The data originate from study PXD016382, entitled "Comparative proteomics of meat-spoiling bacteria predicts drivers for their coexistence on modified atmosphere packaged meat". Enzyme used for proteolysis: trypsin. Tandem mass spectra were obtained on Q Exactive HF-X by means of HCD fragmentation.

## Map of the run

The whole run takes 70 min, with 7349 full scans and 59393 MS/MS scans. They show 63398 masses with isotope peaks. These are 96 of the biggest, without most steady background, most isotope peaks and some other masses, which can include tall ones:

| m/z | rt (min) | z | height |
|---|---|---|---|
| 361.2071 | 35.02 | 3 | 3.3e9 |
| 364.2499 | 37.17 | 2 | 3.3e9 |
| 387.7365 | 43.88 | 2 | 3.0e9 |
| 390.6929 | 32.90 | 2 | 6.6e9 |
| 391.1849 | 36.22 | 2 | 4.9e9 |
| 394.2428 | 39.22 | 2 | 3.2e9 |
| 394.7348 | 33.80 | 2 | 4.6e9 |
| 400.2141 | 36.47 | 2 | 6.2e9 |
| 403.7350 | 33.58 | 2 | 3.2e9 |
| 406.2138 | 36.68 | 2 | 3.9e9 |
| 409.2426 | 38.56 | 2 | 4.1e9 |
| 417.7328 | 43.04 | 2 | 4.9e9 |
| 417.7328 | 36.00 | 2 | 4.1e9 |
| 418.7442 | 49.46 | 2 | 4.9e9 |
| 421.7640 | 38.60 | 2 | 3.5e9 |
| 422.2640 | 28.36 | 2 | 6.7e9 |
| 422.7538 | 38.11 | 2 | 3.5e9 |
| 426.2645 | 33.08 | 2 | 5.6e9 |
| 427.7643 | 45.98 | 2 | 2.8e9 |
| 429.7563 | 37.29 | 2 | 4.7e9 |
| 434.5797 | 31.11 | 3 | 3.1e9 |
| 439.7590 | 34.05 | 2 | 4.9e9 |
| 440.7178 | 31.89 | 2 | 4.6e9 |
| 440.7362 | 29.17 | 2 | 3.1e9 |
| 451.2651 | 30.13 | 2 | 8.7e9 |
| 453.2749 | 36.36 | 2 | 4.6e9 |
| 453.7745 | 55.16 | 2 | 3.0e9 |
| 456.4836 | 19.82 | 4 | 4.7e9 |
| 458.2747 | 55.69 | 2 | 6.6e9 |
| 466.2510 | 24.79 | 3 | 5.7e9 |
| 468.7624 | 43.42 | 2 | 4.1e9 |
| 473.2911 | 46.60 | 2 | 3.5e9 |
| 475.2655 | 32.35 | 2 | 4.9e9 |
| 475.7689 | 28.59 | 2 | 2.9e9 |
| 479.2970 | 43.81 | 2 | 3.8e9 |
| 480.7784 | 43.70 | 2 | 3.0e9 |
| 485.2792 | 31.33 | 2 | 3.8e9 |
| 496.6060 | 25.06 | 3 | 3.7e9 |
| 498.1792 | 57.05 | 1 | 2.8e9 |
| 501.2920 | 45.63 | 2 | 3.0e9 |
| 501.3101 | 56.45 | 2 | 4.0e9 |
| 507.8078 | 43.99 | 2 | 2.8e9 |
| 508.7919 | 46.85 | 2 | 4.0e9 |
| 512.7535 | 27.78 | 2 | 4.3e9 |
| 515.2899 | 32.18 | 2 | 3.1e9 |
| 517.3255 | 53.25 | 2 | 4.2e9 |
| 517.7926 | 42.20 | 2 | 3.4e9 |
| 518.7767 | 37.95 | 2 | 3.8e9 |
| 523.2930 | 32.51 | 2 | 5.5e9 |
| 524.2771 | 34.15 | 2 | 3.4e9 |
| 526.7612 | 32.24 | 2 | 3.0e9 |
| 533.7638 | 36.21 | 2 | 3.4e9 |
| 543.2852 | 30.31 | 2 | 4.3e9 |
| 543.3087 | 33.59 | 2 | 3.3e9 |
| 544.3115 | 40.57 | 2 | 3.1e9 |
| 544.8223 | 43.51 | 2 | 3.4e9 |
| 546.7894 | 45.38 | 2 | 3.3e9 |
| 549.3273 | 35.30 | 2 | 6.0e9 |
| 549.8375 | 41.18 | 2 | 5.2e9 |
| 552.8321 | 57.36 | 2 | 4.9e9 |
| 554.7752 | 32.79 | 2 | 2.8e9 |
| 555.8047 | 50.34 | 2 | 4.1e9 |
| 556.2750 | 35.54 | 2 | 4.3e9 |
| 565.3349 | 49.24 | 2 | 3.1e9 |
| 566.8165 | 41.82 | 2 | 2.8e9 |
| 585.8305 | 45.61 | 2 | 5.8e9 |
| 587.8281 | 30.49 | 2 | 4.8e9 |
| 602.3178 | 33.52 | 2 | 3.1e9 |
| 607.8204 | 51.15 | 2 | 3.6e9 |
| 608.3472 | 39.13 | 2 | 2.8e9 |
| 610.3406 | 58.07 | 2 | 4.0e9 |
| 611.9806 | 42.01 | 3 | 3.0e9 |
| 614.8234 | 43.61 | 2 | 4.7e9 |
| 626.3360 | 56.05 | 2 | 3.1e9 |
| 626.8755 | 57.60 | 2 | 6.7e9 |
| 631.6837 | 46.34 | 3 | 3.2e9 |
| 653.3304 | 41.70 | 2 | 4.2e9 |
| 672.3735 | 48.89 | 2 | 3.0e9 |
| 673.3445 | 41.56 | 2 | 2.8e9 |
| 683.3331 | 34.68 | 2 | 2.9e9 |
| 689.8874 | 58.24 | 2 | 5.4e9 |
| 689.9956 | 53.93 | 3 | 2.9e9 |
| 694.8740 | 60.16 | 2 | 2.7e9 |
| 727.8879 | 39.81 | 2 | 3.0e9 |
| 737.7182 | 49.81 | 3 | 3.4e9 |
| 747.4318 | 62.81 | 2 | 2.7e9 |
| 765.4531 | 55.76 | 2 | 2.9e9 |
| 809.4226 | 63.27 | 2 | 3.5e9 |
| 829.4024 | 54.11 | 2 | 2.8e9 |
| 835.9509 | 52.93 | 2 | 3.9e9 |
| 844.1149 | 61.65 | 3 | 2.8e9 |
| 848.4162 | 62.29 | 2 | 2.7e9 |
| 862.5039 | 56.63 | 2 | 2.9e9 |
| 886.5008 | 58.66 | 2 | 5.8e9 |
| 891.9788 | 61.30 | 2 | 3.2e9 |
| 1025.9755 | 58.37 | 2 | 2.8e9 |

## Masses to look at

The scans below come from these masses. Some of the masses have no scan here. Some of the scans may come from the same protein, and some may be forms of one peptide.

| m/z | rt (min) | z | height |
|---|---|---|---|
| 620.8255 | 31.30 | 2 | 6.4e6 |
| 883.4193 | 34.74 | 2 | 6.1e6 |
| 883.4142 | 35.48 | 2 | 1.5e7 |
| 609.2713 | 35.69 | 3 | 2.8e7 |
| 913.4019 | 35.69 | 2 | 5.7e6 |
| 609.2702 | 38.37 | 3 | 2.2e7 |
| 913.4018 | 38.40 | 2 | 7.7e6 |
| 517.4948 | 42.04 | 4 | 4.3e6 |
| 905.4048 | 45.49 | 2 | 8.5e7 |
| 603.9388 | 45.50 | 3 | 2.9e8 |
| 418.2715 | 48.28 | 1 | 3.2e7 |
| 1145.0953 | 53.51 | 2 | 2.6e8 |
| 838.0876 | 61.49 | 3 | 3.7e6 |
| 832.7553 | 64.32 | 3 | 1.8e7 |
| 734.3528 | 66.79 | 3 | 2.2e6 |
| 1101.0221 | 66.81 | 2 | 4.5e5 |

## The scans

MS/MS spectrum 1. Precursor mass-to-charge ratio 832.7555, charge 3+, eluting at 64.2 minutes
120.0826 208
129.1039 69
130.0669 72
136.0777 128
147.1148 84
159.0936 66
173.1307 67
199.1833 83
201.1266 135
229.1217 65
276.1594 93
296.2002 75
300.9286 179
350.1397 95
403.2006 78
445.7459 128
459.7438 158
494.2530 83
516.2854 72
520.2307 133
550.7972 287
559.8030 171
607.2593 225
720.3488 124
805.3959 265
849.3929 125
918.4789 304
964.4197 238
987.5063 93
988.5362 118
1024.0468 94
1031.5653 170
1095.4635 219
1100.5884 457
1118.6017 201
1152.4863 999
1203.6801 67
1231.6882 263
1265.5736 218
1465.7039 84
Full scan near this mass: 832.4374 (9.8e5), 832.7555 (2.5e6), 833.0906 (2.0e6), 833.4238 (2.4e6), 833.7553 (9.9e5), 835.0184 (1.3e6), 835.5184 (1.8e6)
Leading candidate: YRELQDIISILGMDELSDEEK 99%
Peak annotations: 147.1148 (y1), 276.1594 (y2), 520.2307 (y4), 607.2593 (y5), 720.3488 (y6), 849.3929 (y7), 964.4197 (y8), 1095.4635 (y9), 1152.4863 (y10), 1265.5736 (y11), 1465.7039 (y13), 805.3959 (b6), 403.2006 (b6 2+), 918.4789 (b7), 459.7438 (b7 2+), 1031.5653 (b8), 516.2854 (b8 2+), 1118.6017 (b9), 559.8030 (b9 2+), 1231.6882 (b10), 129.1039 (y1-H2O), 1100.5884 (b9-H2O), 550.7972 (b9-H2O 2+), 1203.6801 (a10), 173.1307 (int IS-CO), 201.1266 (int IS), 229.1217 (int DI), 136.0777 (immonium Y)

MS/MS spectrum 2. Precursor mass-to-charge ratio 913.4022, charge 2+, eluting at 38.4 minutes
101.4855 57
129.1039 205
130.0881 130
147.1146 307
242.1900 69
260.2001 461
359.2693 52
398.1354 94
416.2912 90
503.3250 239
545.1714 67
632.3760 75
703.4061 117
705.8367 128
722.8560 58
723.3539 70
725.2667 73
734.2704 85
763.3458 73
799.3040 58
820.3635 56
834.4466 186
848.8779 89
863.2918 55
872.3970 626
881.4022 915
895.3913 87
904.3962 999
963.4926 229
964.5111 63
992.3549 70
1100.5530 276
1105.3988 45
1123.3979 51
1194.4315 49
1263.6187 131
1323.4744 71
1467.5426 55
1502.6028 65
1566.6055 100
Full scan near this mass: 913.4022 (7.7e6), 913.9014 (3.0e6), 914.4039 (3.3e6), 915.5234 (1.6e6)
Leading candidate: EGNDM[Oxidation]YHEMAESGVLK 99%
Peak annotations: 147.1146 (y1), 260.2001 (y2), 359.2693 (y3), 416.2912 (y4), 503.3250 (y5), 703.4061 (y7), 834.4466 (y8), 963.4926 (y9), 1100.5530 (y10), 1263.6187 (y11), 705.8367 (y12 2+), 763.3458 (y13 2+), 820.3635 (y14 2+), 848.8779 (y15 2+), 992.3549 (b8), 1123.3979 (b9), 1194.4315 (b10), 1323.4744 (b11), 1467.5426 (b13), 734.2704 (b13 2+), 1566.6055 (b14), 129.1039 (y1-H2O), 130.0881 (y1-NH3), 242.1900 (y2-H2O), 398.1354 (b4-H2O), 545.1714 (b5-H2O), 725.2667 (b13-H2O 2+), 1502.6028 (b14-CH4SO), 881.4022 (precursor-CH4SO 2+), 904.3962 (precursor-H2O 2+)

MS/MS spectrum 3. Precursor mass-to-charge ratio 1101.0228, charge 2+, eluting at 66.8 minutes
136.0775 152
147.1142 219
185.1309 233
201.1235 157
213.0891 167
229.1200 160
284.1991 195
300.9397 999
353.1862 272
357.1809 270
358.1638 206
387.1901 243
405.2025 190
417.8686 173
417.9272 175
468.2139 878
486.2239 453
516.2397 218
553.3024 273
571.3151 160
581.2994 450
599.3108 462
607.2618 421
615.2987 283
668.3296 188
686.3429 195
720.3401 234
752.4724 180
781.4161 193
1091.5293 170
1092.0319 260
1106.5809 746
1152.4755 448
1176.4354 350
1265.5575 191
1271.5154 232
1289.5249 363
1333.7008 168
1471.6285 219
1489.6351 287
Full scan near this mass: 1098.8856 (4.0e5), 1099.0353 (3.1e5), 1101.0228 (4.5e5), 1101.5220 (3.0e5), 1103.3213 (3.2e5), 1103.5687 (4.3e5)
Relative to scan 1, this peptide measures about 295.21 Da lighter. Recurring here: that scan's y1, y5 and y6.
Leading candidate: ELQDIISILGMDELSDEEK with an aluminium ion in place of three protons (+23.958 Da); the site is not settled 90%
Peak annotations: 147.1142 (y1), 405.2025 (y3), 607.2618 (y5), 720.3401 (y6), 1176.4354 (y10), 1289.5249 (y11), 1489.6351 (y13), 486.2239 (b4), 599.3108 (b5), 387.1901 (y3-H2O), 1271.5154 (y11-H2O), 1471.6285 (y13-H2O), 353.1862 (b3-H2O), 468.2139 (b4-H2O), 581.2994 (b5-H2O), 781.4161 (b7-H2O), 571.3151 (a5), 1092.0319 (precursor-H2O 2+), 201.1235 (int IS), 229.1200 (int DI), 284.1991 (int ILG), 357.1809 (int LQD)

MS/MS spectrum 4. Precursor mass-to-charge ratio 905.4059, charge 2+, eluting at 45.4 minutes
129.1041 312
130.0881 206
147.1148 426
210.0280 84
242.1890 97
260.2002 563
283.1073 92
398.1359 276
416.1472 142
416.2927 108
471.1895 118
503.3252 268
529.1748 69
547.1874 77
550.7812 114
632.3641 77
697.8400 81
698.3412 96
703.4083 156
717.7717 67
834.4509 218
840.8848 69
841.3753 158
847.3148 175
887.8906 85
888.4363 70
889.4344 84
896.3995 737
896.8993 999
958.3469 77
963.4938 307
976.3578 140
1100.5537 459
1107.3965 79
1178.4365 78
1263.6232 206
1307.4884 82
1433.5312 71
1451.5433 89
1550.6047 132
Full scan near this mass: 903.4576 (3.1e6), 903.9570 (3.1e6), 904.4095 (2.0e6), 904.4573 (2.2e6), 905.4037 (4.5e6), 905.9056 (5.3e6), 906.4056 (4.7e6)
Against scan 2, the neutral mass is about 15.99 Da lighter. Shared peaks include scan 2's y2, y4, y5, y7, y8, y9, y10 and y11. Moved by the same mass: scan 2's b8 to 976.3578, b9 to 1107.3965, b10 to 1178.4365, b11 to 1307.4884, b13 to 1451.5433.
Leading candidate: EGNDMYHEMAESGVLK 99%
Peak annotations: 147.1148 (y1), 260.2002 (y2), 416.2927 (y4), 503.3252 (y5), 632.3641 (y6), 703.4083 (y7), 834.4509 (y8), 963.4938 (y9), 1100.5537 (y10), 550.7812 (y10 2+), 1263.6232 (y11), 697.8400 (y12 2+), 840.8848 (y15 2+), 416.1472 (b4), 547.1874 (b5), 847.3148 (b7), 976.3578 (b8), 1107.3965 (b9), 1178.4365 (b10), 1307.4884 (b11), 1451.5433 (b13), 1550.6047 (b14), 129.1041 (y1-H2O), 130.0881 (y1-NH3), 242.1890 (y2-H2O), 283.1073 (b3-H2O), 398.1359 (b4-H2O), 529.1748 (b5-H2O), 958.3469 (b8-H2O), 1433.5312 (b13-H2O), 896.3995 (precursor-H2O 2+), 896.8993 (precursor-NH3 2+), 698.3412 (y12 2+ isotope)

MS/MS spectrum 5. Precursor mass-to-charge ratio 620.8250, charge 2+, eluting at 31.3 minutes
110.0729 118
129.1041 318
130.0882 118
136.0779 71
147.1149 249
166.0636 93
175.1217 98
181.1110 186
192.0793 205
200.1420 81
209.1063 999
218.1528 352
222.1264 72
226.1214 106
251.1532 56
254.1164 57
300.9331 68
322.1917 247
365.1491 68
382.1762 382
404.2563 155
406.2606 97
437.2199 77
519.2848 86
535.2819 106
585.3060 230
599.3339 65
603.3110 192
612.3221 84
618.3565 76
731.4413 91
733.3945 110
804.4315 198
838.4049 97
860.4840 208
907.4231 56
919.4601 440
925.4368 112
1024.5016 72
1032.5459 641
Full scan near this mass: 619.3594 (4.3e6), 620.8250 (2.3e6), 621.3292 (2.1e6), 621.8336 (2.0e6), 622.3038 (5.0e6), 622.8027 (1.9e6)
Leading candidate: AHLDATTNLER 99%
Peak annotations: 175.1217 (y1), 733.3945 (y6), 804.4315 (y7), 919.4601 (y8), 1032.5459 (y9), 585.3060 (y10 2+), 209.1063 (b2), 322.1917 (b3), 437.2199 (b4), 181.1110 (a2), 251.1532 (int HL), 110.0729 (immonium H)

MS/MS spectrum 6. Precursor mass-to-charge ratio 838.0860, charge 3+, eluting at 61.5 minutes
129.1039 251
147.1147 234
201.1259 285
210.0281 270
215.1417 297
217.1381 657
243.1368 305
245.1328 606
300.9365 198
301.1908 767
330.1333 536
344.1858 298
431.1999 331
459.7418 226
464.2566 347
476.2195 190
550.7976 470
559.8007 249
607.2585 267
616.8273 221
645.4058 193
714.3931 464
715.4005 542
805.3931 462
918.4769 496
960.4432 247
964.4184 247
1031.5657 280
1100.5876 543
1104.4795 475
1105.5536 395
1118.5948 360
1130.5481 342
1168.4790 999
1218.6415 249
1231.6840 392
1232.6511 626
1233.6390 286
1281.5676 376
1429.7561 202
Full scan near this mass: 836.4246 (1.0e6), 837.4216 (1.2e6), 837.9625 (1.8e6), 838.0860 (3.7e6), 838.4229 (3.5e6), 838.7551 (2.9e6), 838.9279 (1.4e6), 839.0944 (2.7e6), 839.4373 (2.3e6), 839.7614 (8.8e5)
Compared with scan 1, this peptide measures about 15.99 Da heavier. Recurring here: scan 1's b7 2+, b8, b9, b9 2+, b10, y1, y5 and y8. Moved by the same mass: that scan's y10 to 1168.4790, y11 to 1281.5676.
Leading candidate: YRELQDIISILGM[Oxidation]DELSDEEK 90%
Peak annotations: 147.1147 (y1), 607.2585 (y5), 964.4184 (y8), 1168.4790 (y10), 1281.5676 (y11), 805.3931 (b6), 918.4769 (b7), 459.7418 (b7 2+), 1031.5657 (b8), 1118.5948 (b9), 559.8007 (b9 2+), 1231.6840 (b10), 129.1039 (y1-H2O), 1104.4795 (y10-CH4SO), 1100.5876 (b9-H2O), 550.7976 (b9-H2O 2+)
Likely also present: MLADIAVTDFDTFSK, charge 2, m/z 837.42; its peaks: 245.1328 (b2), 431.1999 (b4), 714.3931 (b7), 960.4432 (y8), 1130.5481 (y10)

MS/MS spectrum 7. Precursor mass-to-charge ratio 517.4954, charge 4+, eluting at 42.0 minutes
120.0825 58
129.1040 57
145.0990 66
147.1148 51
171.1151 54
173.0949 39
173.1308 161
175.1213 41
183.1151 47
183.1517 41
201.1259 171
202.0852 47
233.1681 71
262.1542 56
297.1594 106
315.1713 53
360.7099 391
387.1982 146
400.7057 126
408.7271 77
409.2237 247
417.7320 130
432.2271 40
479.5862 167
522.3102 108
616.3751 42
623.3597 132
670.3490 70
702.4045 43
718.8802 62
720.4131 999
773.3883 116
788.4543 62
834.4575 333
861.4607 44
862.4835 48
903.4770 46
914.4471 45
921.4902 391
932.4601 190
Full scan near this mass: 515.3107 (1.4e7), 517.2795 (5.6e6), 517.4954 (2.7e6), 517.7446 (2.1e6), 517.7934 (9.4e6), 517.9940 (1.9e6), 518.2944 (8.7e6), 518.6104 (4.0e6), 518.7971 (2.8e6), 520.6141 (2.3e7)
Leading candidate: TREGNDMYHEMAESGVLK 60%
Peak annotations: 147.1148 (y1), 387.1982 (b3), 129.1040 (y1-H2O)

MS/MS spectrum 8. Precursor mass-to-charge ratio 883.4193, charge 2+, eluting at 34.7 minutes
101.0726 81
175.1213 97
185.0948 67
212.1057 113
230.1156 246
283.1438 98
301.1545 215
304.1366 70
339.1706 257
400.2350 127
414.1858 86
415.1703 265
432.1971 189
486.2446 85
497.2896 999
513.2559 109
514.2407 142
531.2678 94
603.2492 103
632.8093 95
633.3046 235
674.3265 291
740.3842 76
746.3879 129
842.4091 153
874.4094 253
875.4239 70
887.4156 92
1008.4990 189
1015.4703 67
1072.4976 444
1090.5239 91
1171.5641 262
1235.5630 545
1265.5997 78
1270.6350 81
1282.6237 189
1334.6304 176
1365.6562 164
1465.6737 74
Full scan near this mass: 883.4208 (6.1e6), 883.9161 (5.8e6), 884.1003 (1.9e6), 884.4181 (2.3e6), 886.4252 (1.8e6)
Leading candidate: QTAMVYGQM[Oxidation]NEPPGAR 99%
Peak annotations: 175.1213 (y1), 400.2350 (y4), 497.2896 (y5), 740.3842 (y7), 887.4156 (y8), 1015.4703 (y9), 1072.4976 (y10), 1235.5630 (y11), 1334.6304 (y12), 1465.6737 (y13), 230.1156 (b2), 301.1545 (b3), 432.1971 (b4), 531.2678 (b5), 1008.4990 (y10-CH4SO), 1171.5641 (y11-CH4SO), 1270.6350 (y12-CH4SO), 212.1057 (b2-H2O), 283.1438 (b3-H2O), 414.1858 (b4-H2O), 415.1703 (b4-NH3), 513.2559 (b5-H2O), 514.2407 (b5-NH3), 101.0726 (a1), 874.4094 (precursor-H2O 2+), 304.1366 (int TAM)

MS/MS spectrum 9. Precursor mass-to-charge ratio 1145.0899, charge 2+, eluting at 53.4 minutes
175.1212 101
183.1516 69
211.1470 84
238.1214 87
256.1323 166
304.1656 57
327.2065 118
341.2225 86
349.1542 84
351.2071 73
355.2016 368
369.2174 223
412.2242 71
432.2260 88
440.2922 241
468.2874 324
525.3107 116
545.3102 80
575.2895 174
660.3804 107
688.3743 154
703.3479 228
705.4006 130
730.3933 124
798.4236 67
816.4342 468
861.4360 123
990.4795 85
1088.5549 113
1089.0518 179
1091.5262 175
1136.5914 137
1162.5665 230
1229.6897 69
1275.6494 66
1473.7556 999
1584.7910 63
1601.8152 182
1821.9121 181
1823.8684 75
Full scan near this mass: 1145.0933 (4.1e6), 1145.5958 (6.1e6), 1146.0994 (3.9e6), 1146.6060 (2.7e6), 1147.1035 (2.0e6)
Leading candidate: IPSAVGYQPTLATEMGQLQER 90%
Peak annotations: 175.1212 (y1), 304.1656 (y2), 432.2260 (y3), 545.3102 (y4), 730.3933 (y6), 861.4360 (y7), 990.4795 (y8), 1091.5262 (y9), 1162.5665 (y10), 1275.6494 (y11), 1473.7556 (y13), 1601.8152 (y14), 1821.9121 (y16), 1088.5549 (y20 2+), 211.1470 (b2), 369.2174 (b4), 468.2874 (b5), 525.3107 (b6), 688.3743 (b7), 816.4342 (b8), 1584.7910 (y14-NH3), 351.2071 (b4-H2O), 798.4236 (b8-H2O), 183.1516 (a2), 341.2225 (a4), 440.2922 (a5), 660.3804 (a7), 1136.5914 (precursor-NH3 2+), 238.1214 (int PSA-H2O), 256.1323 (int PSA), 349.1542 (int GYQ), 355.2016 (int PSAV), 412.2242 (int PSAVG), 575.2895 (int PSAVGY), 1089.0518 (y20 2+ isotope)

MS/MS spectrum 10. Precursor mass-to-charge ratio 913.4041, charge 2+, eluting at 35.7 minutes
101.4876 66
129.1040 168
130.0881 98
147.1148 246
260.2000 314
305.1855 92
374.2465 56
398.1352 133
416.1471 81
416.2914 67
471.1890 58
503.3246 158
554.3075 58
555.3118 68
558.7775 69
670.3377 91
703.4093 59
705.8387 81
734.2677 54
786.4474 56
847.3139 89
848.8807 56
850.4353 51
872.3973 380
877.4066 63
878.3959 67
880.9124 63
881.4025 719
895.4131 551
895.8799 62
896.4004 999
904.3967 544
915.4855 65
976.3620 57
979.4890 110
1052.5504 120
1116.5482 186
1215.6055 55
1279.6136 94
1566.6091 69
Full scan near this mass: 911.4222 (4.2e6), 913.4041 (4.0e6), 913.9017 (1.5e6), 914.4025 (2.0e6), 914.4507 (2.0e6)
Same precursor as scan 2, but 3 min earlier. A modification may sit on another residue here, which would move the fragments between the two sites. The peaks in common include that scan's b14, y1, y2, y4, y5, y7, y12 2+ and y15 2+.
Leading candidate: EGNDMYHEM[Oxidation]AESGVLK 99%
Peak annotations: 147.1148 (y1), 260.2000 (y2), 416.2914 (y4), 503.3246 (y5), 703.4093 (y7), 979.4890 (y9), 1116.5482 (y10), 558.7775 (y10 2+), 1279.6136 (y11), 705.8387 (y12 2+), 848.8807 (y15 2+), 416.1471 (b4), 847.3139 (b7), 976.3620 (b8), 734.2677 (b13 2+), 1566.6091 (b14), 129.1040 (y1-H2O), 130.0881 (y1-NH3), 786.4474 (y8-CH4SO), 915.4855 (y9-CH4SO), 1052.5504 (y10-CH4SO), 398.1352 (b4-H2O), 881.4025 (precursor-CH4SO 2+), 904.3967 (precursor-H2O 2+)

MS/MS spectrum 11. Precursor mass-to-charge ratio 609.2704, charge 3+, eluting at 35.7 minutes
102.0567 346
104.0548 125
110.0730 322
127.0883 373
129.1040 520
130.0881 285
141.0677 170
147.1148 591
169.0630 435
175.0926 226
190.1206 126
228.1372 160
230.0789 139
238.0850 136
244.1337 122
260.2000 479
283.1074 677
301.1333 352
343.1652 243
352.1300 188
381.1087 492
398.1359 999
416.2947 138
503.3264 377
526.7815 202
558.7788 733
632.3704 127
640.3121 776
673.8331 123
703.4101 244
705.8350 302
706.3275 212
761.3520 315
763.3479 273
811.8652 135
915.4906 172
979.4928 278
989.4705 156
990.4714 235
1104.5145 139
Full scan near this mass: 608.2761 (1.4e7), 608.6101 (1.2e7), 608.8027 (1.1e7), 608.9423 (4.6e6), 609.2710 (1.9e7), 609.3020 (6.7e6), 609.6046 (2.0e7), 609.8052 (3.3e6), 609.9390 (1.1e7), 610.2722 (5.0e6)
Same neutral mass as scan 2, at another charge, but 3 min earlier. A modification may sit on another residue here, which would move the fragments between the two sites. The peaks in common include scan 2's y1, y2, y4, y5, y7, y12 2+ and y13 2+.
Leading candidate: EGNDMYHEM[Oxidation]AESGVLK 99%
Peak annotations: 147.1148 (y1), 260.2000 (y2), 416.2947 (y4), 503.3264 (y5), 632.3704 (y6), 703.4101 (y7), 979.4928 (y9), 558.7788 (y10 2+), 640.3121 (y11 2+), 705.8350 (y12 2+), 763.3479 (y13 2+), 129.1040 (y1-H2O), 130.0881 (y1-NH3), 915.4906 (y9-CH4SO), 526.7815 (y10-CH4SO 2+), 673.8331 (y12-CH4SO 2+), 169.0630 (b2-H2O), 283.1074 (b3-H2O), 398.1359 (b4-H2O), 102.0567 (a1), 230.0789 (int ND), 244.1337 (int SGV), 301.1333 (int YH), 104.0548 (immonium M), 110.0730 (immonium H)

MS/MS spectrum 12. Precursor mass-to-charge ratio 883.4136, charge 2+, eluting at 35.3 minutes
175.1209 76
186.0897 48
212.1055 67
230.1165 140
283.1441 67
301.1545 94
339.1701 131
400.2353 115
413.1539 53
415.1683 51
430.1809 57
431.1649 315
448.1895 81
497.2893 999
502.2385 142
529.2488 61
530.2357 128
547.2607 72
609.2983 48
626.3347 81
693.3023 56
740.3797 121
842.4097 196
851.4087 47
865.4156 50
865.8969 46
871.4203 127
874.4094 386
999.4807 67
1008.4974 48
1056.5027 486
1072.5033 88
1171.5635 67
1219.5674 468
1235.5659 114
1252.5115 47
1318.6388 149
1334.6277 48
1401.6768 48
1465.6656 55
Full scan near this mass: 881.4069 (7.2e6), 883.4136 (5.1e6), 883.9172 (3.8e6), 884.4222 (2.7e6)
Same precursor as scan 8. A modification may sit on another residue here, which would move the fragments between the two sites. The peaks in common include that scan's b2, b3, y1, y4, y5, y7 and y13.
Leading candidate: QTAM[Oxidation]VYGQMNEPPGAR 99%
Peak annotations: 175.1209 (y1), 400.2353 (y4), 497.2893 (y5), 626.3347 (y6), 740.3797 (y7), 871.4203 (y8), 999.4807 (y9), 1056.5027 (y10), 1219.5674 (y11), 1318.6388 (y12), 1465.6656 (y13), 230.1165 (b2), 301.1545 (b3), 448.1895 (b4), 547.2607 (b5), 1401.6768 (y13-CH4SO), 212.1055 (b2-H2O), 283.1441 (b3-H2O), 430.1809 (b4-H2O), 431.1649 (b4-NH3), 529.2488 (b5-H2O), 530.2357 (b5-NH3), 693.3023 (b6-NH3), 1252.5115 (b11-NH3), 874.4094 (precursor-H2O 2+), 186.0897 (int GQ)

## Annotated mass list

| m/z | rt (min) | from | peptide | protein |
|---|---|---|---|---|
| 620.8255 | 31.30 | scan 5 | AHLDATTNLER | atpD |
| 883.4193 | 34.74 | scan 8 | QTAMVYGQM[Oxidation]NEPPGAR | atpD |
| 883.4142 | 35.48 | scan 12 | QTAM[Oxidation]VYGQMNEPPGAR | atpD |
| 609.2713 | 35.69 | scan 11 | EGNDMYHEM[Oxidation]AESGVLK | atpD |
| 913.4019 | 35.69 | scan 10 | EGNDMYHEM[Oxidation]AESGVLK | atpD |
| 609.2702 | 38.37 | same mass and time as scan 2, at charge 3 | EGNDM[Oxidation]YHEMAESGVLK | atpD |
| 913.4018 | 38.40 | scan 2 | EGNDM[Oxidation]YHEMAESGVLK | atpD |
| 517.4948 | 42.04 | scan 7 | TREGNDMYHEMAESGVLK (uncertain) | atpD, if the peptide is right |
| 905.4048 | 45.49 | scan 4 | EGNDMYHEMAESGVLK | atpD |
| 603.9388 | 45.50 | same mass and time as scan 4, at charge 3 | EGNDMYHEMAESGVLK | atpD |
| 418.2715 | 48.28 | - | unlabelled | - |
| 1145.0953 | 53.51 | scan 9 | IPSAVGYQPTLATEMGQLQER | atpD |
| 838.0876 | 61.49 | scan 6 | YRELQDIISILGM[Oxidation]DELSDEEK | atpD |
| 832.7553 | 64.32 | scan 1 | YRELQDIISILGMDELSDEEK | atpD |
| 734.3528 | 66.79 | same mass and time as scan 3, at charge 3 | ELQDIISILGMDELSDEEK plus an aluminium ion in place of three protons (+23.958 Da), site not determined | atpD |
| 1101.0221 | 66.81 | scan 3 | ELQDIISILGMDELSDEEK with an aluminium ion in place of three protons (+23.958 Da); the site is not settled | atpD |

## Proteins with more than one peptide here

- Scans 1, 2, 3, 4, 5, 6, 8, 9, 10, 11 and 12: 6 peptides of ATP synthase subunit beta (atpD, A0A9Q3SXF9). These scans cover residues 189-220, 266-286, 318-328 and 372-392 of its 466 residues. Scan 7 may belong here too.